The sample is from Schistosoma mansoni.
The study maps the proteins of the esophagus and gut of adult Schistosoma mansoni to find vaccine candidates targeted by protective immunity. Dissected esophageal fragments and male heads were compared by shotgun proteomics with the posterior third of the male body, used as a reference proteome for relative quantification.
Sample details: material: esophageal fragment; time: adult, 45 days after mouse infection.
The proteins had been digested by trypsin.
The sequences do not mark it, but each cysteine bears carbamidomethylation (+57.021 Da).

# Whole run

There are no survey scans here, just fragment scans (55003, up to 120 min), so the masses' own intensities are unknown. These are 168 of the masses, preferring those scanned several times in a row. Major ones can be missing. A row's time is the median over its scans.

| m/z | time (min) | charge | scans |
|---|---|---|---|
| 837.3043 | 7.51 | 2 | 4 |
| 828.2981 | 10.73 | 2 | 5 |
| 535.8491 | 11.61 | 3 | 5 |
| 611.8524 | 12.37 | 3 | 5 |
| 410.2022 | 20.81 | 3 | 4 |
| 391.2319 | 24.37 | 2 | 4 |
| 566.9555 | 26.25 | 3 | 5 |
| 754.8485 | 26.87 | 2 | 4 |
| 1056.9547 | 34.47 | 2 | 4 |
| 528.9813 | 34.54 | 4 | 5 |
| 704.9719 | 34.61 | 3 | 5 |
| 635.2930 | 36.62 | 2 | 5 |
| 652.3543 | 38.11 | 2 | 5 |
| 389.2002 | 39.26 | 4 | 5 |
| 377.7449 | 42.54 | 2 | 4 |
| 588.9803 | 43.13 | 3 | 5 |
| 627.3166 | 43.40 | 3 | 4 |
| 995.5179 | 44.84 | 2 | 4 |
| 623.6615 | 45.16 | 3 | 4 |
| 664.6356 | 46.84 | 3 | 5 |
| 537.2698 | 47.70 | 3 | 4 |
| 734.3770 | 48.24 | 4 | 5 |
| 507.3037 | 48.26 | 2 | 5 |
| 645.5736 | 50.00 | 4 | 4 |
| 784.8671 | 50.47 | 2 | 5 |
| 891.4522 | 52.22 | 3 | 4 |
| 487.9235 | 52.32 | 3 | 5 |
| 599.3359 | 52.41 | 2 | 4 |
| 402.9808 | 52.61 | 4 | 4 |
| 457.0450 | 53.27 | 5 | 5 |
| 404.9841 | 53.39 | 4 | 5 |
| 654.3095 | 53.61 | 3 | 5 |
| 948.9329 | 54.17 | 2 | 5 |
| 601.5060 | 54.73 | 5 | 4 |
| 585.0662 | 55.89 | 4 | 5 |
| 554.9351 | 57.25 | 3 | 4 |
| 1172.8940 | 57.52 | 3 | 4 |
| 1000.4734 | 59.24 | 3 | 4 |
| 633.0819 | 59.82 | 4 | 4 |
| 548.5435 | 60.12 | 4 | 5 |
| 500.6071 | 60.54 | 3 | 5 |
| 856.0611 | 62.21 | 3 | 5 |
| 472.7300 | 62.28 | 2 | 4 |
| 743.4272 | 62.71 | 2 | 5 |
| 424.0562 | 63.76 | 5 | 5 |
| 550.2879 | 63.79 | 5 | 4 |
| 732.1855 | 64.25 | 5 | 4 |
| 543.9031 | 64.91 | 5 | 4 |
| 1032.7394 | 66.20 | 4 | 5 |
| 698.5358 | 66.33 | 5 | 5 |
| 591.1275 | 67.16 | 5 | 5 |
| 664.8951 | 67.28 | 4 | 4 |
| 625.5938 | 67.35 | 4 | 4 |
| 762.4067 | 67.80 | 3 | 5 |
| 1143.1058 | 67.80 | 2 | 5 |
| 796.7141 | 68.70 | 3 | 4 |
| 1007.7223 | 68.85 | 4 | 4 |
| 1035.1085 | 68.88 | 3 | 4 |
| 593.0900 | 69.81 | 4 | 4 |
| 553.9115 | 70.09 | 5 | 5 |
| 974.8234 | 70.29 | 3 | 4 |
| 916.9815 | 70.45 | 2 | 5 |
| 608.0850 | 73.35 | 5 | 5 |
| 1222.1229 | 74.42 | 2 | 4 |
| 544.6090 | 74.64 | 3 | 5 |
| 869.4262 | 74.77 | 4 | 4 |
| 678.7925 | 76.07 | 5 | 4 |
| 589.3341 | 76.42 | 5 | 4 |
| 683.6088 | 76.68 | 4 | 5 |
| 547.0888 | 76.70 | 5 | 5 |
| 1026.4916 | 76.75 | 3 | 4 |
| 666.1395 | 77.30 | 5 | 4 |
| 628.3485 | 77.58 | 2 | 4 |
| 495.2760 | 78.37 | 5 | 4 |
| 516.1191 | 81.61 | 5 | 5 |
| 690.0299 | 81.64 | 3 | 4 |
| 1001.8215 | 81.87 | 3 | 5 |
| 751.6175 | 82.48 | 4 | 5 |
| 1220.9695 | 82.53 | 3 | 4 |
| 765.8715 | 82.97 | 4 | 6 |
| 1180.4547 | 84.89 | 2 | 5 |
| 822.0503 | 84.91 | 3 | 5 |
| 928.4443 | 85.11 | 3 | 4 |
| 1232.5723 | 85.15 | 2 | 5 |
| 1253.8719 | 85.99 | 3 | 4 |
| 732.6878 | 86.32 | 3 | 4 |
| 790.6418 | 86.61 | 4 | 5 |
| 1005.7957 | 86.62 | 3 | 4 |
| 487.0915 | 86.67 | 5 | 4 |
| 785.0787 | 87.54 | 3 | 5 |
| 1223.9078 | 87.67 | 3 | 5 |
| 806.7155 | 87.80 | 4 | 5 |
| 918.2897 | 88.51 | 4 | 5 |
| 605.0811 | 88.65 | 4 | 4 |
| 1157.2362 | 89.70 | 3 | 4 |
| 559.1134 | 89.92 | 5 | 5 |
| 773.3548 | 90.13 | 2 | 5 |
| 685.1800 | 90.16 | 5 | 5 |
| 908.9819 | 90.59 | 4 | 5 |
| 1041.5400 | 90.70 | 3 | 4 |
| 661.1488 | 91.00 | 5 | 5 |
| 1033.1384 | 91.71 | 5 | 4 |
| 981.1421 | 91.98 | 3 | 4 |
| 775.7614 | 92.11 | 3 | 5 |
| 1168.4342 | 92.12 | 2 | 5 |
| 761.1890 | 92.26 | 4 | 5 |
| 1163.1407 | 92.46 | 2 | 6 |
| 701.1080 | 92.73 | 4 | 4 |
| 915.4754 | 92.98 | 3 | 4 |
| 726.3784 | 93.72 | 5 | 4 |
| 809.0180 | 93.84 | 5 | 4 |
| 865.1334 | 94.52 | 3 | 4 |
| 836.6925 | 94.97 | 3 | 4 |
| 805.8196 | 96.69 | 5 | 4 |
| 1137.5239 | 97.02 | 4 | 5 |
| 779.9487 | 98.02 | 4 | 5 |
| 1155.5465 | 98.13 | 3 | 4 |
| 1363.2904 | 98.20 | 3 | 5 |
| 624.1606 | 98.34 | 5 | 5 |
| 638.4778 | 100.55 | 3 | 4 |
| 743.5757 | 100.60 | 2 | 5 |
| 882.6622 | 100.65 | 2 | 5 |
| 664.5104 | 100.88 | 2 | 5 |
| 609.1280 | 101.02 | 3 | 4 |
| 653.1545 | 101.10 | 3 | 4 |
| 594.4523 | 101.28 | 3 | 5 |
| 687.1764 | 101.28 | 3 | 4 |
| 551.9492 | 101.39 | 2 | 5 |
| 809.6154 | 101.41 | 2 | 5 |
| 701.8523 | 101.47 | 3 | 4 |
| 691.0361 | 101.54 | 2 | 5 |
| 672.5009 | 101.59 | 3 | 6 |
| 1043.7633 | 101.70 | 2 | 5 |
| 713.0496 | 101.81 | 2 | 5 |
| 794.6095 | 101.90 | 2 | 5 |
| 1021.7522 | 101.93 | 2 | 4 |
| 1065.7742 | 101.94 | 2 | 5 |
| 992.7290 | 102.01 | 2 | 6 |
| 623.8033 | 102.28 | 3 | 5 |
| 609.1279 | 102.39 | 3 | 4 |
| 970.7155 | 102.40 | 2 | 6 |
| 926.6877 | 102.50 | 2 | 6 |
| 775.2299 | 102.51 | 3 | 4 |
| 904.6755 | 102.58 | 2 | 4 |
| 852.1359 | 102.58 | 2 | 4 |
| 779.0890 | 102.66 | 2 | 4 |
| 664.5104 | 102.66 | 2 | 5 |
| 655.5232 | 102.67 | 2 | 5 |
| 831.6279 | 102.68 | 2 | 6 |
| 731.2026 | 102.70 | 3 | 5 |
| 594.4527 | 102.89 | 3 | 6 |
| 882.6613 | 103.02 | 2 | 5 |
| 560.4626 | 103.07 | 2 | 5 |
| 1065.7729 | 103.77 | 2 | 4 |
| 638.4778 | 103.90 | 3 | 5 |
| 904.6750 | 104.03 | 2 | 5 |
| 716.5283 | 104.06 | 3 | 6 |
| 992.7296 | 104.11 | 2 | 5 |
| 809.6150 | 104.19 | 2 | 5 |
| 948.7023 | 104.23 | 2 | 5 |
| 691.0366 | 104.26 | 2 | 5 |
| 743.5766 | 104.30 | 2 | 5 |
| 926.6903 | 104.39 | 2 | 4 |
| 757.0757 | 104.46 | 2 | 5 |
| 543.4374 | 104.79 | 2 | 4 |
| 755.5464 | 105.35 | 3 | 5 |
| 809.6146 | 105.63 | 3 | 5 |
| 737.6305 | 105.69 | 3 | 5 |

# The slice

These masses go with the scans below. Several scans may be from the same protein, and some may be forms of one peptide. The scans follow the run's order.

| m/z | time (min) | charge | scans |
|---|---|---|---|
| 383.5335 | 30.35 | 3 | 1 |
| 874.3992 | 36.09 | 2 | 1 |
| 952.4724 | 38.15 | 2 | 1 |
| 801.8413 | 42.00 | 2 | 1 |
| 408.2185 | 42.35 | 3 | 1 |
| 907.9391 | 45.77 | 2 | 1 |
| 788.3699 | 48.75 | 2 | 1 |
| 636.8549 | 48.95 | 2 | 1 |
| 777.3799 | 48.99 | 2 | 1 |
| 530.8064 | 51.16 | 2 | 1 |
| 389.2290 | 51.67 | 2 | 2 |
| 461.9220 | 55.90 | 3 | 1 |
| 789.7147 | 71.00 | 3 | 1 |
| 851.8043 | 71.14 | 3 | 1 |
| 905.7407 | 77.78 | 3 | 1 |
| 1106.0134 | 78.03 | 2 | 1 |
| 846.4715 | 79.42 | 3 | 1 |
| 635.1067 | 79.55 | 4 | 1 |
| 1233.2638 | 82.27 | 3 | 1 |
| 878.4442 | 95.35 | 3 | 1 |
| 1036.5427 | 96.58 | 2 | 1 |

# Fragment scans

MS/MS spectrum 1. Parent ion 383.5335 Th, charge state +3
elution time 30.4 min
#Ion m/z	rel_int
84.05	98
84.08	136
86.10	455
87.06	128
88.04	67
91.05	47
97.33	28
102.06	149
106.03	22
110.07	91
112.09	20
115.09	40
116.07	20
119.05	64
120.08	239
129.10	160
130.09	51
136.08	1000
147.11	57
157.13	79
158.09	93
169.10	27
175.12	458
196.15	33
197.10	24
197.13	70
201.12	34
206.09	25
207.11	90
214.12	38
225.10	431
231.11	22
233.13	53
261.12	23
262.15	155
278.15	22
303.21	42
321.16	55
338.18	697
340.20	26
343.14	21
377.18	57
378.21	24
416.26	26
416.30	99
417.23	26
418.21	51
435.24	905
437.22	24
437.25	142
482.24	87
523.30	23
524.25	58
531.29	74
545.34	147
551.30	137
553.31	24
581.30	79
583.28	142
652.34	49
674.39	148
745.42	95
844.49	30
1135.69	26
Identified fragments:
| m/z | ion |
|---|---|
| 86.10 | immonium L/I |
| 87.06 | immonium N |
| 110.07 | immonium H |
| 112.09 | immonium R-NH3 |
| 136.08 | immonium Y |
| 158.09 | y1-NH3 |
| 175.12 | y1 |
| 197.10 | a2 |
| 214.12 | int(VN) |
| 225.10 | b2 |
| 233.13 | int(YP-CO) |
| 261.12 | int(YP) |
| 321.16 | y2-NH3 |
| 338.18 | b3 |
| 377.18 | int(VNY) |
| 417.23 | y3-H2O |
| 418.21 | y3-NH3 |
| 435.24 | y3 |
| 437.25 | b4 |
| 523.30 | a5 |
| 551.30 | b5 |
Proposed peptides:
* SHIVNYPYR [99%]
Source protein: Putative pur-alpha (G4VH00)

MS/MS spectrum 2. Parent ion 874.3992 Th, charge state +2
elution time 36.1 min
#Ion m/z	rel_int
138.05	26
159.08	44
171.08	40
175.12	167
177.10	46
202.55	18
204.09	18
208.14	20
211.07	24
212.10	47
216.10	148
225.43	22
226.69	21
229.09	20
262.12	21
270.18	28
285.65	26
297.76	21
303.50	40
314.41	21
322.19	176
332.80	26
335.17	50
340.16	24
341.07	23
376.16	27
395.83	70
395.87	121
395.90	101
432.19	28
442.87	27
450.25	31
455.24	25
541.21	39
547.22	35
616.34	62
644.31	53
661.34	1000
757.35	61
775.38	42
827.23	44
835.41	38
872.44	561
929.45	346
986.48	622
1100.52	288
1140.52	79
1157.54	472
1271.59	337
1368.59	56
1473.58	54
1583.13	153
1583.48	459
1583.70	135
Identified fragments:
| m/z | ion |
|---|---|
| 159.08 | b2 |
| 175.12 | y1 |
| 212.10 | int(PN) |
| 216.10 | b3 |
| 229.09 | int(NN) |
| 262.12 | int(FN) |
| 322.19 | y2 |
| 340.16 | int(PNQ) |
| 376.16 | int(FNN) |
| 450.25 | y3 |
| 644.31 | y5-NH3 |
| 661.34 | y5 |
| 775.38 | y6 |
| 872.44 | y7 |
| 929.45 | y8 |
| 986.48 | y9 |
| 1100.52 | y10 |
| 1140.52 | y11-NH3 |
| 1157.54 | y11 |
| 1271.59 | y12 |
| 1368.59 | y13-NH3 |
Proposed peptides:
* TGGFNNGNGGPNPNQFR [99%]
Source protein: Arginine/serine-rich splicing factor, putative (A0A5K4F676)

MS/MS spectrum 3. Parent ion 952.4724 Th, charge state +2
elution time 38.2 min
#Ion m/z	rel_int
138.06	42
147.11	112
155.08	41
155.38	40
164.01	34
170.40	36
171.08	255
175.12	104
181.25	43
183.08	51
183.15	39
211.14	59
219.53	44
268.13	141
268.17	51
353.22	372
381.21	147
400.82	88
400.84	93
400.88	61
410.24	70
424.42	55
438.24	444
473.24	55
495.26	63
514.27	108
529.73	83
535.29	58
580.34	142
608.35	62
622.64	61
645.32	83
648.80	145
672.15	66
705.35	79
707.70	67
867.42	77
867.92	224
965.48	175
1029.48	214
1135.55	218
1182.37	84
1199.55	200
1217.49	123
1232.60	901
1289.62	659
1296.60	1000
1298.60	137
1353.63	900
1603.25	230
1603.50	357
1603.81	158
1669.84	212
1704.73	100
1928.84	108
Identified fragments: no assignments
Proposed peptides: no confident match

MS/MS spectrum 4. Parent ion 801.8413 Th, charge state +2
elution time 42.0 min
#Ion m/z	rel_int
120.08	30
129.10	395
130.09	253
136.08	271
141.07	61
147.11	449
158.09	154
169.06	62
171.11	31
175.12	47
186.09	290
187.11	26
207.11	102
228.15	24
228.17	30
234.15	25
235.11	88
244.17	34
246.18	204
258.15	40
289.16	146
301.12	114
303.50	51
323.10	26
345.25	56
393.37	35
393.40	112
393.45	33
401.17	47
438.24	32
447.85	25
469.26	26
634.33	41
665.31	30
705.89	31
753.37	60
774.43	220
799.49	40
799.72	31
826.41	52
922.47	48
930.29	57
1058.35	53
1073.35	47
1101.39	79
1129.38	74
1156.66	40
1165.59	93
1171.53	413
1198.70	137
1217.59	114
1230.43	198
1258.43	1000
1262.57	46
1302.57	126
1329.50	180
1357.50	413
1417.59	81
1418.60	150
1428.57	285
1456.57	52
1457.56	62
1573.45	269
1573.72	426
Identified fragments:
| m/z | ion |
|---|---|
| 129.10 | y1-H2O |
| 130.09 | y1-NH3 |
| 147.11 | y1 |
| 158.09 | a2 |
| 169.06 | b2-NH3 |
| 186.09 | b2 |
| 228.17 | y2-H2O |
| 246.18 | y2 |
| 301.12 | b3 |
| 345.25 | y3 |
| 930.29 | b8 |
| 1058.35 | b9 |
| 1101.39 | a10 |
| 1129.38 | b10 |
| 1171.53 | y10 |
| 1230.43 | a11 |
| 1258.43 | b11 |
| 1302.57 | y11 |
| 1329.50 | a12 |
| 1357.50 | b12 |
| 1417.59 | y12 |
| 1428.57 | a13 |
| 1456.57 | b13 |
| 1457.56 | b13 isotope |
Proposed peptides:
* NADMSEEMQAEVVK + a sodium ion in place of a proton (+21.982 Da) (site open) [90%]
Source protein: Dynein light chain (A0A3Q0KUT1)

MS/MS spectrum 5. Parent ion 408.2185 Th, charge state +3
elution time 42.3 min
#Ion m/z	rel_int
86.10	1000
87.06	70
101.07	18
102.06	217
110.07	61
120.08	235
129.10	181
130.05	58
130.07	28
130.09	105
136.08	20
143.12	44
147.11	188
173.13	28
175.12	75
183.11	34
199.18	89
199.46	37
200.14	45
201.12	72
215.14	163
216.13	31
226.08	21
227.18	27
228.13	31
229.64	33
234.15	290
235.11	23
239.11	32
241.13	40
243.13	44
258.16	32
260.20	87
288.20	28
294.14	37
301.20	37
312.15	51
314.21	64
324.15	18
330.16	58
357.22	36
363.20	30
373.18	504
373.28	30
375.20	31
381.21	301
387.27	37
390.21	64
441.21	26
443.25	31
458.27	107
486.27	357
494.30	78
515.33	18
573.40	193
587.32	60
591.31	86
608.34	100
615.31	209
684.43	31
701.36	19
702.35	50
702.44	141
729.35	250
Identified fragments:
| m/z | ion |
|---|---|
| 86.10 | immonium L/I |
| 87.06 | immonium N |
| 102.06 | immonium E |
| 120.08 | immonium F |
| 129.10 | y1-H2O |
| 130.09 | y1-NH3 |
| 147.11 | y1 |
| 200.14 | int(NL-CO) |
| 215.14 | int(IE-CO) |
| 216.13 | y2-H2O |
| 228.13 | int(NL) |
| 234.15 | y2 |
| 235.11 | int(FS) |
| 241.13 | b2-NH3 |
| 243.13 | int(IE) |
| 258.16 | b2 |
| 363.20 | y3-H2O |
| 373.18 | b3 |
| 375.20 | int(NLF) |
| 381.21 | y3 |
| 458.27 | a4 |
| 486.27 | b4 |
| 494.30 | y4 |
| 587.32 | a5 |
| 591.31 | y5-NH3 |
| 608.34 | y5 |
| 615.31 | b5 |
| 701.36 | a6 |
| 729.35 | b6 |
Proposed peptides:
* TRDIENLFSK [99%]
Source protein: Arginine/serine-rich splicing factor, putative (A0A5K4F676)

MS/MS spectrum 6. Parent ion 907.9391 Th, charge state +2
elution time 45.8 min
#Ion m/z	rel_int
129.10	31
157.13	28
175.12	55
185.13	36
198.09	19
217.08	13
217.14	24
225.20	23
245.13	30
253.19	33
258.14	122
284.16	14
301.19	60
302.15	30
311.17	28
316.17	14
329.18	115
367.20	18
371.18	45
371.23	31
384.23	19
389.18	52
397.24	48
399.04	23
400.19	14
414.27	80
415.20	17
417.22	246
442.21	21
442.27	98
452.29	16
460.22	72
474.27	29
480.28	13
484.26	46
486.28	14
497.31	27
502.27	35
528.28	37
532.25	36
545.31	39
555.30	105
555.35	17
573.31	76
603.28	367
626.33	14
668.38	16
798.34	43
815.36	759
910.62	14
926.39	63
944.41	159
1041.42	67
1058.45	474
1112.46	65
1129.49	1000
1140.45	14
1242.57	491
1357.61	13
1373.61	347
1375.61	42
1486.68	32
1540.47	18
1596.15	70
Identified fragments:
| m/z | ion |
|---|---|
| 157.13 | a2 |
| 175.12 | y1 |
| 185.13 | b2 |
| 217.14 | int(LM-CO) |
| 245.13 | int(LM) |
| 258.14 | int(SGL) |
| 301.19 | a4 |
| 302.15 | int(GLM) |
| 311.17 | b4-H2O |
| 316.17 | int(MIA) |
| 329.18 | b4 |
| 389.18 | int(SGLM) |
| 400.19 | y3-NH3 |
| 414.27 | a5 |
| 417.22 | y3 |
| 442.27 | b5 |
| 532.25 | y4 |
| 545.31 | a6 |
| 555.30 | b6-H2O |
| 573.31 | b6 |
| 603.28 | y5 |
| 668.38 | b7-H2O |
| 798.34 | y7-NH3 |
| 815.36 | y7 |
| 926.39 | y8-H2O |
| 944.41 | y8 |
| 1041.42 | y9-NH3 |
| 1058.45 | y9 |
| 1112.46 | y10-NH3 |
| 1129.49 | y10 |
| 1242.57 | y11 |
| 1373.61 | y12 |
| 1486.68 | y13 |
Proposed peptides:
* LASGLMIANEPDADNQR [99%]
Source protein: 3-hydroxyacyl-CoA dehydrogenase type-2 (G4VHQ2)

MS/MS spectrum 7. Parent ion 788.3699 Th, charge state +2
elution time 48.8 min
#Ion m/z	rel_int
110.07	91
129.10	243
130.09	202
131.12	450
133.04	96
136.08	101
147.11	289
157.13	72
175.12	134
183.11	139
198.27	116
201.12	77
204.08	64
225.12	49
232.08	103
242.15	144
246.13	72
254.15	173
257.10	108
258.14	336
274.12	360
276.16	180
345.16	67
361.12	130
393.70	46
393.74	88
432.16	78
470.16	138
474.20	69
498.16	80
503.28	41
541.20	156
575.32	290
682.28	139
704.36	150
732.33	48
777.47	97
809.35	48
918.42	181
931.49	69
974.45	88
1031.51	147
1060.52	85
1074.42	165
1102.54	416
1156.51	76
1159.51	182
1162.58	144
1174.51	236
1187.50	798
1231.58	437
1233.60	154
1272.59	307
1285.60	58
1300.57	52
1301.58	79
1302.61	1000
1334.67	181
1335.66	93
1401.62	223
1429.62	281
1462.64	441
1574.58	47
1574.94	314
Identified fragments:
| m/z | ion |
|---|---|
| 129.10 | y1-H2O |
| 130.09 | y1-NH3 |
| 133.04 | immonium C(cam) |
| 136.08 | immonium Y |
| 147.11 | y1 |
| 204.08 | int(CA-CO) |
| 232.08 | int(CA) |
| 246.13 | a2 |
| 258.14 | y2-H2O |
| 274.12 | b2 |
| 276.16 | y2 |
| 345.16 | b3 |
| 361.12 | int(CAE) |
| 432.16 | int(CAEA) |
| 474.20 | b4 |
| 503.28 | y4 |
| 809.35 | b7 |
| 918.42 | y7 |
| 1031.51 | y8 |
| 1102.54 | y9 |
| 1159.51 | a10 |
| 1187.50 | b10 |
| 1231.58 | y10 |
| 1285.60 | y11-NH3 |
| 1302.61 | y11 |
| 1401.62 | a12 |
| 1429.62 | b12 |
| 1462.64 | y12 |
Proposed peptides:
* ICAEALETYNIEK with a sodium ion in place of a proton (+21.982 Da) (unlocalised) [90%]
Source protein: Dynein light chain (A0A3Q0KUT1)

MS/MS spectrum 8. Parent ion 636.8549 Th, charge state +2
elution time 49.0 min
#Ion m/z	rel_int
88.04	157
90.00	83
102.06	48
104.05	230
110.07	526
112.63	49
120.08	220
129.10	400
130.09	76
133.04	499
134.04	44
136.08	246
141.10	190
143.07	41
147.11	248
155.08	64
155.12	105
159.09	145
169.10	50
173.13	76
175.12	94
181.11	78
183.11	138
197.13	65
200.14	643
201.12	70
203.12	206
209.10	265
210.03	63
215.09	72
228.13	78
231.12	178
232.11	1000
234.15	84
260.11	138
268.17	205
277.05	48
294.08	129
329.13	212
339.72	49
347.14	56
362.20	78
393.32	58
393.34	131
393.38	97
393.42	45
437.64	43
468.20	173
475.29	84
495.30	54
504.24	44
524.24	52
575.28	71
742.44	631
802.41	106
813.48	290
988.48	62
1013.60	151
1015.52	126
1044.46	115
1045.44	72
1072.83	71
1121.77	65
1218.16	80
Identified fragments:
| m/z | ion |
|---|---|
| 129.10 | y1-H2O |
| 130.09 | y1-NH3 |
| 133.04 | a1 |
| 134.04 | a1 isotope |
| 147.11 | y1 |
| 232.11 | a2 |
| 260.11 | b2 |
| 268.17 | int(PGL) |
| 329.13 | b3-H2O |
| 347.14 | b3 |
| 362.20 | y3 |
| 475.29 | y4 |
| 742.44 | y7 |
| 813.48 | y8 |
| 1013.60 | y10 |
Proposed peptides:
* CVSIAPGLLNTK [99%]
Source protein: a variant or close relative of 3-hydroxyacyl-CoA dehydrogenase type-2 (G4VHQ2)
Likely also present: ATLWNIAENNK/2 at m/z 637.33, with y4 504.24, y5 575.28, y7 802.41, y8 988.48

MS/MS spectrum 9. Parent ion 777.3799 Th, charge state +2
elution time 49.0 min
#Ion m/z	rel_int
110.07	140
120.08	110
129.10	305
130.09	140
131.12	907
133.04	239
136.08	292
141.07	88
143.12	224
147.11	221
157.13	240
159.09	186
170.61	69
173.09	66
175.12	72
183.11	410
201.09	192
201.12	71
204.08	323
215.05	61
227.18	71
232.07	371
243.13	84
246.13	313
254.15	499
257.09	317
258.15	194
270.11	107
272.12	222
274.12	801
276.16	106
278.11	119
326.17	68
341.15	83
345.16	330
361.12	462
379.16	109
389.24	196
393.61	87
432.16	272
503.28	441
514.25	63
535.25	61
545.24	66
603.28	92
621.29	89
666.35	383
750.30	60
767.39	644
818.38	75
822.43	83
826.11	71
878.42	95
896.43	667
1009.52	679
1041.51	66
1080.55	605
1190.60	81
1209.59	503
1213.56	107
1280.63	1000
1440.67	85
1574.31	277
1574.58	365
Compared with scan 7, this peptide measures about 21.98 Da lighter. The peaks in common include that scan's b2, b3, y1, y2 and y4. Shifted by that mass: scan 7's y7 to 896.43, y8 to 1009.52, y9 to 1080.55, y10 to 1209.59, y11 to 1280.63.
Identified fragments:
| m/z | ion |
|---|---|
| 129.10 | y1-H2O |
| 130.09 | y1-NH3 |
| 133.04 | immonium C(cam) |
| 136.08 | immonium Y |
| 147.11 | y1 |
| 173.09 | int(AE-CO) |
| 201.09 | int(AE) |
| 204.08 | int(CA-CO) |
| 232.07 | int(CA) |
| 243.13 | int(LE) |
| 246.13 | a2 |
| 258.15 | y2-H2O |
| 272.12 | int(AEA) |
| 274.12 | b2 |
| 276.16 | y2 |
| 278.11 | int(YN) |
| 345.16 | b3 |
| 361.12 | int(CAE) |
| 379.16 | int(TYN) |
| 389.24 | y3 |
| 432.16 | int(CAEA) |
| 503.28 | y4 |
| 545.24 | b5 |
| 666.35 | y5 |
| 767.39 | y6 |
| 878.42 | y7-H2O |
| 896.43 | y7 |
| 1009.52 | y8 |
| 1080.55 | y9 |
| 1209.59 | y10 |
| 1280.63 | y11 |
| 1440.67 | y12 |
Proposed peptides:
* ICAEALETYNIEK [99%]
Source protein: Dynein light chain (A0A3Q0KUT1)

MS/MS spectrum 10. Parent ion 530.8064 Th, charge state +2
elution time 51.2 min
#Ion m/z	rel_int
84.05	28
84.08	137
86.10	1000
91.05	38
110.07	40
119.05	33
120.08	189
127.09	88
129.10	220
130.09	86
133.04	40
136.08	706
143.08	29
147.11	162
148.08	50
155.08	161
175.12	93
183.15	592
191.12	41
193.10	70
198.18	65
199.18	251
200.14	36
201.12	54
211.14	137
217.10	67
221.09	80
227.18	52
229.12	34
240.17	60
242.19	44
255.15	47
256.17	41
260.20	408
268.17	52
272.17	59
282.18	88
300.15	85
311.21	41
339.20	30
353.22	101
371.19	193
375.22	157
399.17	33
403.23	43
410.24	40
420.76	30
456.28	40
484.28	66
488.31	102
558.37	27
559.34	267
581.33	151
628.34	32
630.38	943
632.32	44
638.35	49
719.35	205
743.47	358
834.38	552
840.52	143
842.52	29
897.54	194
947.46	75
Identified fragments:
| m/z | ion |
|---|---|
| 84.08 | immonium K-NH3 |
| 86.10 | immonium L/I |
| 127.09 | int(GP-CO) |
| 129.10 | y1-H2O |
| 130.09 | y1-NH3 |
| 136.08 | immonium Y |
| 143.08 | int(AA) |
| 147.11 | y1 |
| 155.08 | int(GP) |
| 183.15 | int(PI-CO) |
| 193.10 | a2 |
| 201.12 | int(ID-CO) |
| 211.14 | int(PI) |
| 221.09 | b2 |
| 229.12 | int(ID) |
| 242.19 | y2-H2O |
| 256.17 | int(IAA) |
| 260.20 | y2 |
| 268.17 | int(GPI) |
| 282.18 | int(PIA) |
| 300.15 | int(AID) |
| 339.20 | int(GPIA) |
| 353.22 | int(PIAA) |
| 371.19 | int(AAID) |
| 375.22 | y3 |
| 420.76 | y8 2+ |
| 488.31 | y4 |
| 559.34 | y5 |
| 581.33 | int(PIAAID) |
| 630.38 | y6 |
| 743.47 | y7 |
| 840.52 | y8 |
| 897.54 | y9 |
Proposed peptides:
* YGPIAAIDLK [99%]
Source protein: Arginine/serine-rich splicing factor, putative (A0A5K4F676)

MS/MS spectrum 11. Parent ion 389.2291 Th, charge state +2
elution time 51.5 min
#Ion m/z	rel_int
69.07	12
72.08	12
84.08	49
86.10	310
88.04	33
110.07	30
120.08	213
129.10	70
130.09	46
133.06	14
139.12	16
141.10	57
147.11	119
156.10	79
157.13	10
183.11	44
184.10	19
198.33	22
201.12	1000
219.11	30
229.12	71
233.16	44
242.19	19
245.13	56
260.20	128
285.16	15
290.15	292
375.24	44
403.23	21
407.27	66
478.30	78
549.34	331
Identified fragments:
| m/z | ion |
|---|---|
| 84.08 | immonium K-NH3 |
| 86.10 | immonium L/I |
| 88.04 | a1 |
| 120.08 | immonium F |
| 129.10 | y1-H2O |
| 130.09 | y1-NH3 |
| 147.11 | y1 |
| 201.12 | a2 |
| 219.11 | int(AF) |
| 229.12 | b2 |
| 242.19 | y2-H2O |
| 260.20 | y2 |
| 290.15 | int(AAF) |
| 403.23 | int(IAAF) |
| 407.27 | y3 |
| 478.30 | y4 |
| 549.34 | y5 |
Proposed peptides:
* DIAAFIK [99%]
Source protein: Dynein light chain (A0A3Q0KUT1)

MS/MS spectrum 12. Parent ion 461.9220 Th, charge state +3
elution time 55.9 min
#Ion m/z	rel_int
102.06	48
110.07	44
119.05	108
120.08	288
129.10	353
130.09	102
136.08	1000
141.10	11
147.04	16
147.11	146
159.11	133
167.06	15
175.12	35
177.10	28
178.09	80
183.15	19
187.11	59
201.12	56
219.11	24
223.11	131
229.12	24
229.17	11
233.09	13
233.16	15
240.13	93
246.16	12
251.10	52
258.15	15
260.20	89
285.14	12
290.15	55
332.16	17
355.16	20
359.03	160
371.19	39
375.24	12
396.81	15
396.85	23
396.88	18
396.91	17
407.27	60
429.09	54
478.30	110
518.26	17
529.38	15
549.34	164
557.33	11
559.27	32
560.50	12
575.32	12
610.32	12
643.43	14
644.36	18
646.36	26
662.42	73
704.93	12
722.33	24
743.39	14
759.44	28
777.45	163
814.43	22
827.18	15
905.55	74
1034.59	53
Against scan 11, the neutral mass is about 606.30 Da heavier. The peaks in common include that scan's y1, y2, y3, y4 and y5.
Identified fragments:
| m/z | ion |
|---|---|
| 102.06 | immonium E |
| 120.08 | immonium F |
| 129.10 | y1-H2O |
| 130.09 | y1-NH3 |
| 136.08 | immonium Y |
| 147.11 | y1 |
| 159.11 | int(SV-CO) |
| 187.11 | int(SV) |
| 201.12 | int(VE-CO) |
| 219.11 | int(AF) |
| 223.11 | a2 |
| 229.12 | int(VE) |
| 233.09 | b2-H2O |
| 240.13 | int(EK-H2O) |
| 251.10 | b2 |
| 258.15 | int(EK) |
| 260.20 | y2 |
| 290.15 | int(AAF) |
| 332.16 | b3-H2O |
| 371.19 | int(DIAA) |
| 407.27 | y3 |
| 478.30 | y4 |
| 549.34 | y5 |
| 610.32 | b11-H2O 2+ |
| 662.42 | y6 |
| 722.33 | b6 |
| 759.44 | y7-H2O |
| 777.45 | y7 |
| 905.55 | y8 |
| 1034.59 | y9 |
Proposed peptides:
* YSVEKDIAAFIK [99%]
Source protein: a variant or close relative of Dynein light chain (A0A3Q0KUT1)

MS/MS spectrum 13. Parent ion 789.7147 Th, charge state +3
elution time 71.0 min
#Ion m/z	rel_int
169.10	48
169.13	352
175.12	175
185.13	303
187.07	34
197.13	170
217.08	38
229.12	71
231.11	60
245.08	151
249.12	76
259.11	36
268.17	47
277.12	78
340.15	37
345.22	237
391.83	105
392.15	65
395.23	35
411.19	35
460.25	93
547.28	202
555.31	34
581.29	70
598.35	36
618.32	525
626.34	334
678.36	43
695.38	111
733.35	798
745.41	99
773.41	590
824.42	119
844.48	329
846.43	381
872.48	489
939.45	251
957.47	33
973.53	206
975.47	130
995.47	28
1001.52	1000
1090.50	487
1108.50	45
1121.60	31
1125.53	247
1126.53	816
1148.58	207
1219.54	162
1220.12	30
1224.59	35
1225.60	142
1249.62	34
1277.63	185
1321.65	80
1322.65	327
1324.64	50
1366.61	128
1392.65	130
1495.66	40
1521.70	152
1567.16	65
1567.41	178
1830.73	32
Identified fragments:
| m/z | ion |
|---|---|
| 175.12 | y1 |
| 187.07 | int(DA) |
| 217.08 | int(ED-CO) |
| 229.12 | int(VE) |
| 245.08 | int(ED) |
| 249.12 | int(EF-CO) |
| 259.11 | int(EF-H2O) |
| 277.12 | int(EF) |
| 345.22 | y3 |
| 392.15 | int(FED) |
| 460.25 | y4 |
| 547.28 | y5 |
| 555.31 | b5 |
| 598.35 | a6 |
| 618.32 | y6 |
| 626.34 | b6 |
| 733.35 | y7 |
| 745.41 | a7 |
| 773.41 | b7 |
| 844.48 | a8 |
| 846.43 | y8 |
| 872.48 | b8 |
| 957.47 | y9-H2O |
| 973.53 | a9 |
| 975.47 | y9 |
| 1001.52 | b9 |
| 1090.50 | y10 |
| 1148.58 | b10 |
| 1219.54 | y11 |
| 1277.63 | b11 |
| 1366.61 | y12 |
| 1392.65 | b12 |
| 1495.66 | y13 |
| 1521.70 | b13 |
Proposed peptides:
* RGPPFAFVEFEDELDASDAVR [99%]
Source protein: Arginine/serine-rich splicing factor, putative (A0A5K4F676)

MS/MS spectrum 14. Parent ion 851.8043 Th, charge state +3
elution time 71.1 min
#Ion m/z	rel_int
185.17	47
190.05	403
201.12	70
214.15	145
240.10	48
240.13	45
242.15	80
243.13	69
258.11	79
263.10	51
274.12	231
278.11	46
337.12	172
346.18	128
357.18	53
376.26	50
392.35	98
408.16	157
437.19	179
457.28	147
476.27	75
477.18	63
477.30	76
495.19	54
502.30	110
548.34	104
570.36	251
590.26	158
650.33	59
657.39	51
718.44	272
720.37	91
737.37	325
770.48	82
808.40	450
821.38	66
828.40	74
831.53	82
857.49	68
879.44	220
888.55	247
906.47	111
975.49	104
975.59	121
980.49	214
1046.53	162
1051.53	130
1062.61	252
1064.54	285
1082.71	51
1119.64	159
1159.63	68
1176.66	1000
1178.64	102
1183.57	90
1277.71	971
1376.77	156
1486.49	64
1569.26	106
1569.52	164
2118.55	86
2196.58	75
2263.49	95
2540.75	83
Identified fragments:
| m/z | ion |
|---|---|
| 190.05 | b1 |
| 201.12 | int(SL) |
| 242.15 | int(GLA) |
| 337.12 | b2 |
| 376.26 | y3 |
| 408.16 | b3 |
| 477.18 | b4-H2O |
| 477.30 | y4 |
| 495.19 | b4 |
| 548.34 | y5 |
| 590.26 | b5-H2O |
| 718.44 | y7 |
| 831.53 | y8 |
| 888.55 | y9 |
| 906.47 | b8 |
| 975.49 | b9-H2O |
| 975.59 | y10 |
| 1046.53 | b10-H2O |
| 1062.61 | y11 |
| 1064.54 | b10 |
| 1119.64 | y12 |
| 1159.63 | b11-H2O |
| 1176.66 | y13 |
| 1277.71 | y14 |
| 1376.77 | y15 |
Proposed peptides:
* [Acetyl]-M[Oxidation]FASLKGLSAIVTGGSSGLGLATTKK [99%]
Source protein: 3-hydroxyacyl-CoA dehydrogenase type-2 (G4VHQ2)
Likely also present: LCYVALDFEQEMATAASSSSLEK/3 at m/z 850.73, with b2 274.12, b3 437.19, y4 476.27, y6 650.33, b6 720.37, y7 737.37, y8 808.40, y9 879.44, y10 980.49, y11 1051.53

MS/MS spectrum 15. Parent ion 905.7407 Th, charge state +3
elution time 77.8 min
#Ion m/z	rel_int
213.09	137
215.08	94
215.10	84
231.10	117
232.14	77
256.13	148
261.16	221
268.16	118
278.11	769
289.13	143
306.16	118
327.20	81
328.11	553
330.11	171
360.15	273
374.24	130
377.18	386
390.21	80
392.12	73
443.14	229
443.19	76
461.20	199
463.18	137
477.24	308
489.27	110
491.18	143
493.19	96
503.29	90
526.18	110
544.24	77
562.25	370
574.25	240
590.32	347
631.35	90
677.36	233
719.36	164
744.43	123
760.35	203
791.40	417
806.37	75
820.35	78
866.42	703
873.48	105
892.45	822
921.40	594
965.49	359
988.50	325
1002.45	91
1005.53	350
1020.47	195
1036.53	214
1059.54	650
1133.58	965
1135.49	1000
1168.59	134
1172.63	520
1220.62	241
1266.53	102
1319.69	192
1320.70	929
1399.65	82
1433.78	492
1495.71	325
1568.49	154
Identified fragments:
| m/z | ion |
|---|---|
| 306.16 | a2 |
| 328.11 | int(PDD) |
| 360.15 | int(FPD) |
| 390.21 | y3 |
| 443.14 | int(PDDD) |
| 477.24 | y4 |
| 491.18 | int(PDDY) |
| 677.36 | y6 |
| 791.40 | y7 |
| 892.45 | y8 |
| 988.50 | y9-NH3 |
| 1005.53 | y9 |
| 1168.59 | y10 |
| 1495.71 | y13 |
Proposed peptides:
* WFPDDDTVGWPDDYLTNSLSSQR with an M+1 precursor [90%]
Source protein: Glycogen debranching enzyme (A0A3Q0KC14)
Likely also present: YNVLFIADEIQTGLGR/2 at m/z 904.98, with y2 232.14, b2 278.11, b3 377.18, y5 503.29, y6 631.35, y7 744.43, y8 873.48, y10 1059.54, y11 1172.63, y12 1319.69

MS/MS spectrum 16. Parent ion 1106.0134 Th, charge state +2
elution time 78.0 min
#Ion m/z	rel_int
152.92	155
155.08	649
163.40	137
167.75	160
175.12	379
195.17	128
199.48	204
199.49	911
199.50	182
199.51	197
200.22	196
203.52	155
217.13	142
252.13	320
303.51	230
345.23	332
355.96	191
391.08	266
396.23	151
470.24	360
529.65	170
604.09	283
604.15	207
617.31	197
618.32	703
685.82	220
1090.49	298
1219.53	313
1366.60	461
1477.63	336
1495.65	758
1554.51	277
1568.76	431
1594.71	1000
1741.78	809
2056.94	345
Relative to scan 13, this peptide measures about 156.11 Da lighter. Shared peaks include that scan's y1, y3, y6, y10, y11, y12 and y13. Shifted by that mass: scan 13's b6 to 470.24 (b5 here), b7 to 617.31 (b6 here).
Identified fragments:
| m/z | ion |
|---|---|
| 155.08 | b2 |
| 175.12 | y1 |
| 252.13 | b3 |
| 345.23 | y3 |
| 470.24 | b5 |
| 617.31 | b6 |
| 618.32 | y6 |
| 1090.49 | y10 |
| 1219.53 | y11 |
| 1366.60 | y12 |
| 1477.63 | y13-H2O |
| 1495.65 | y13 |
| 1594.71 | y14 |
| 1741.78 | y15 |
| 2056.94 | y18 |
Proposed peptides:
* GPPFAFVEFEDELDASDAVR [99%]
Source protein: Arginine/serine-rich splicing factor, putative (A0A5K4F676)

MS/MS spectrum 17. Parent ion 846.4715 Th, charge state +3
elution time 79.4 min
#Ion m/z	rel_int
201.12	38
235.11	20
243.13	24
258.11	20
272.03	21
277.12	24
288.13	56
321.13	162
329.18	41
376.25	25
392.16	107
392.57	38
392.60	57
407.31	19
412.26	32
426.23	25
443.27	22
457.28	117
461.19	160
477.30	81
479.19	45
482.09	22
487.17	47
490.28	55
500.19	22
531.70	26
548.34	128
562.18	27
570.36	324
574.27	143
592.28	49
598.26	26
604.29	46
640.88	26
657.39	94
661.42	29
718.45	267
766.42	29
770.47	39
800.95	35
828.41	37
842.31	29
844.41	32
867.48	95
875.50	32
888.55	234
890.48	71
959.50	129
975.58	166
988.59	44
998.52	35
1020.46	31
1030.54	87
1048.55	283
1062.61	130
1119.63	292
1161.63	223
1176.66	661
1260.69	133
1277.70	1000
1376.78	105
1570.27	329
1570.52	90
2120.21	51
Compared with scan 14, the neutral mass is about 16.00 Da lighter. Recurring here: scan 14's y7, y9, y10, y11, y12, y13, y14 and y15. Shifted by that mass: scan 14's b2 to 321.13, b3 to 392.16, b4 to 479.19, b8 to 890.48, b10 to 1048.55.
Identified fragments:
| m/z | ion |
|---|---|
| 201.12 | int(SL) |
| 321.13 | b2 |
| 329.18 | int(GLSA) |
| 376.25 | y3 |
| 392.16 | b3 |
| 461.19 | b4-H2O |
| 477.30 | y4 |
| 479.19 | b4 |
| 548.34 | y5 |
| 574.27 | b5-H2O |
| 592.28 | b5 |
| 661.42 | y6 |
| 718.45 | y7 |
| 888.55 | y9 |
| 890.48 | b8 |
| 959.50 | b9-H2O |
| 975.58 | y10 |
| 1030.54 | b10-H2O |
| 1048.55 | b10 |
| 1062.61 | y11 |
| 1119.63 | y12 |
| 1161.63 | b11 |
| 1176.66 | y13 |
| 1260.69 | b12 |
| 1277.70 | y14 |
| 1376.78 | y15 |
Proposed peptides:
* [Acetyl]-MFASLKGLSAIVTGGSSGLGLATTKK [99%]
Source protein: 3-hydroxyacyl-CoA dehydrogenase type-2 (G4VHQ2)

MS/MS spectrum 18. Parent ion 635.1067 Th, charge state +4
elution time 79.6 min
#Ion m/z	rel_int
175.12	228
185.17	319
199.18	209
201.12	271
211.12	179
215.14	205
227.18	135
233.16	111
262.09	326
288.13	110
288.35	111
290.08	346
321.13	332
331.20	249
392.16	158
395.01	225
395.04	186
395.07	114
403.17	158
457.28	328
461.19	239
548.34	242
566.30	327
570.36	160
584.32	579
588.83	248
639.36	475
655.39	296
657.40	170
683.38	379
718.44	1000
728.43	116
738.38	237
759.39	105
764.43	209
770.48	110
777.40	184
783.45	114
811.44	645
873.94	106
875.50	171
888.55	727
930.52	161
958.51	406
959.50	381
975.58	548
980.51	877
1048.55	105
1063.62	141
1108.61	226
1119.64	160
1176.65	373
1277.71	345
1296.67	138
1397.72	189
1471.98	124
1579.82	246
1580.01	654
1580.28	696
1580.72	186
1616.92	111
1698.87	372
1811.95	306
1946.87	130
Same neutral mass as scan 17, in a different charge state and at about the same time. Shared peaks include scan 17's b10, y5, y7, y9, y10, y12, y13 and y14.
Identified fragments:
| m/z | ion |
|---|---|
| 321.13 | b2 |
| 331.20 | int(TTK) |
| 392.16 | b3 |
| 461.19 | b4-H2O |
| 548.34 | y5 |
| 588.83 | y13 2+ |
| 639.36 | y14 2+ |
| 718.44 | y7 |
| 759.39 | b7-H2O |
| 777.40 | b7 |
| 888.55 | y9 |
| 959.50 | b9-H2O |
| 975.58 | y10 |
| 1048.55 | b10 |
| 1119.64 | y12 |
| 1176.65 | y13 |
| 1277.71 | y14 |
Proposed peptides:
* [Acetyl]-MFASLKGLSAIVTGGSSGLGLATTKK [90%]
Source protein: 3-hydroxyacyl-CoA dehydrogenase type-2 (G4VHQ2)
Likely also present: ARPGTTVQFLCELSTITGMKGGKVFWMR/5 at m/z 635.13, with y1 175.12, b6 584.32, b7 683.38, y5 738.38, b8 811.44, b9 958.51, y8 980.51, y9 1108.61, y11 1296.67, y12 1397.72

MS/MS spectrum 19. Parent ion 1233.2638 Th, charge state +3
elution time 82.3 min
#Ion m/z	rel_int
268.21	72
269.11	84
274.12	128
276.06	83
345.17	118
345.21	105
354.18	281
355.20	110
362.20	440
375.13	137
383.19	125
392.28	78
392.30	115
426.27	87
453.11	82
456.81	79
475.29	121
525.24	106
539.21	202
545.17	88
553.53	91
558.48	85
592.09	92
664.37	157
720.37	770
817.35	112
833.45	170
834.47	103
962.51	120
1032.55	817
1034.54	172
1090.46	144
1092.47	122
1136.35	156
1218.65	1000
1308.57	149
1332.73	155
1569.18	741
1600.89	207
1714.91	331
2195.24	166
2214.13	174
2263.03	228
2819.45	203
Identified fragments: no assignments
Proposed peptides: unidentified

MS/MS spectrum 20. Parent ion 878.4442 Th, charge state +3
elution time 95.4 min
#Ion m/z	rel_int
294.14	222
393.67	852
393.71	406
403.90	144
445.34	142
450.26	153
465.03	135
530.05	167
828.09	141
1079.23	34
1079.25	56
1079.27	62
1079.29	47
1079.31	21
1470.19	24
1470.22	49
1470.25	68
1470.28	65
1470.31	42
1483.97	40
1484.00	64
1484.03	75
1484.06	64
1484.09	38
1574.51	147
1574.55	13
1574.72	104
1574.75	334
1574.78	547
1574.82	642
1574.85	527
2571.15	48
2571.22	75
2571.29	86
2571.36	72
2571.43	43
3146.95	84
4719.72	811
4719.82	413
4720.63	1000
Identified fragments: no assignments
Proposed peptides: no confident match

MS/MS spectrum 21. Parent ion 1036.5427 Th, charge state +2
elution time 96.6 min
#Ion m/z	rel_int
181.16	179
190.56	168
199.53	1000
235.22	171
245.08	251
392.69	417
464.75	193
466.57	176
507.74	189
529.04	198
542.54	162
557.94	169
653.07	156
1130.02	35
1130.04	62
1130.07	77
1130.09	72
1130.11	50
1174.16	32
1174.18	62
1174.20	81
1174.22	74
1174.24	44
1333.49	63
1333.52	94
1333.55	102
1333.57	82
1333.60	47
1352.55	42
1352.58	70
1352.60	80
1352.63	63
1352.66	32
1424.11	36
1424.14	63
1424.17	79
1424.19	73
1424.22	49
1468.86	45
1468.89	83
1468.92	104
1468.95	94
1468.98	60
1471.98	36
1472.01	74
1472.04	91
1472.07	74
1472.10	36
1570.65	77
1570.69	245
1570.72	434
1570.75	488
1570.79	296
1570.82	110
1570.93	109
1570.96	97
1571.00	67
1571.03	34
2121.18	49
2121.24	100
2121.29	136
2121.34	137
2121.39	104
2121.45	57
Identified fragments: no assignments
Proposed peptides: none found

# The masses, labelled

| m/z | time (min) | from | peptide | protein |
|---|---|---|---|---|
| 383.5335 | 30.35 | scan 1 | SHIVNYPYR | Putative pur-alpha (G4VH00) |
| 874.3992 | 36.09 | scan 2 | TGGFNNGNGGPNPNQFR | Arginine/serine-rich splicing factor, putative (A0A5K4F676) |
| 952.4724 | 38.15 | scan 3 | unknown | - |
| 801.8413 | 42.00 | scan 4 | NADMSEEMQAEVVK + a sodium ion in place of a proton (+21.982 Da) (site open) | Dynein light chain (A0A3Q0KUT1) |
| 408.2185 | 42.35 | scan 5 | TRDIENLFSK | Arginine/serine-rich splicing factor, putative (A0A5K4F676) |
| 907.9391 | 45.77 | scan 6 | LASGLMIANEPDADNQR | 3-hydroxyacyl-CoA dehydrogenase type-2 (G4VHQ2) |
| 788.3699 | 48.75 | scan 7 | ICAEALETYNIEK with a sodium ion in place of a proton (+21.982 Da); the site is not settled | Dynein light chain (A0A3Q0KUT1) |
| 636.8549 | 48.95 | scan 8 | CVSIAPGLLNTK | a variant or close relative of 3-hydroxyacyl-CoA dehydrogenase type-2 (G4VHQ2) |
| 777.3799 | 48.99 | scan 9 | ICAEALETYNIEK | Dynein light chain (A0A3Q0KUT1) |
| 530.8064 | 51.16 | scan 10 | YGPIAAIDLK | Arginine/serine-rich splicing factor, putative (A0A5K4F676) |
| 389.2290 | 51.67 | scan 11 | DIAAFIK | Dynein light chain (A0A3Q0KUT1) |
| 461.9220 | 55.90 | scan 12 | YSVEKDIAAFIK | a variant or close relative of Dynein light chain (A0A3Q0KUT1) |
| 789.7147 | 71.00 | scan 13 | RGPPFAFVEFEDELDASDAVR | Arginine/serine-rich splicing factor, putative (A0A5K4F676) |
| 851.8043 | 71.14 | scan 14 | [Acetyl]-M[Oxidation]FASLKGLSAIVTGGSSGLGLATTKK | 3-hydroxyacyl-CoA dehydrogenase type-2 (G4VHQ2) |
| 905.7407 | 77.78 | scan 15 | WFPDDDTVGWPDDYLTNSLSSQR with an M+1 precursor | Glycogen debranching enzyme (A0A3Q0KC14) |
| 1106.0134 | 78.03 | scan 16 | GPPFAFVEFEDELDASDAVR | Arginine/serine-rich splicing factor, putative (A0A5K4F676) |
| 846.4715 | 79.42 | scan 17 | [Acetyl]-MFASLKGLSAIVTGGSSGLGLATTKK | 3-hydroxyacyl-CoA dehydrogenase type-2 (G4VHQ2) |
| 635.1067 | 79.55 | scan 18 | [Acetyl]-MFASLKGLSAIVTGGSSGLGLATTKK | 3-hydroxyacyl-CoA dehydrogenase type-2 (G4VHQ2) |
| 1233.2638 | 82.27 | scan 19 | unknown | - |
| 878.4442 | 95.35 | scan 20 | unknown | - |
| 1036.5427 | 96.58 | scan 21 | unknown | - |

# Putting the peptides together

- Scans 2, 5, 10, 13 and 16: 5 peptides of Arginine/serine-rich splicing factor, putative (A0A5K4F676). These scans cover residues 19-38, 43-63 and 82-98 of its 224 residues.
- Scans 4, 7, 9, 11 and 12: 4 peptides of Dynein light chain (A0A3Q0KUT1) or of its close relatives.
- Scans 6, 8, 14, 17 and 18: 3 peptides of 3-hydroxyacyl-CoA dehydrogenase type-2 (G4VHQ2) or of its close relatives.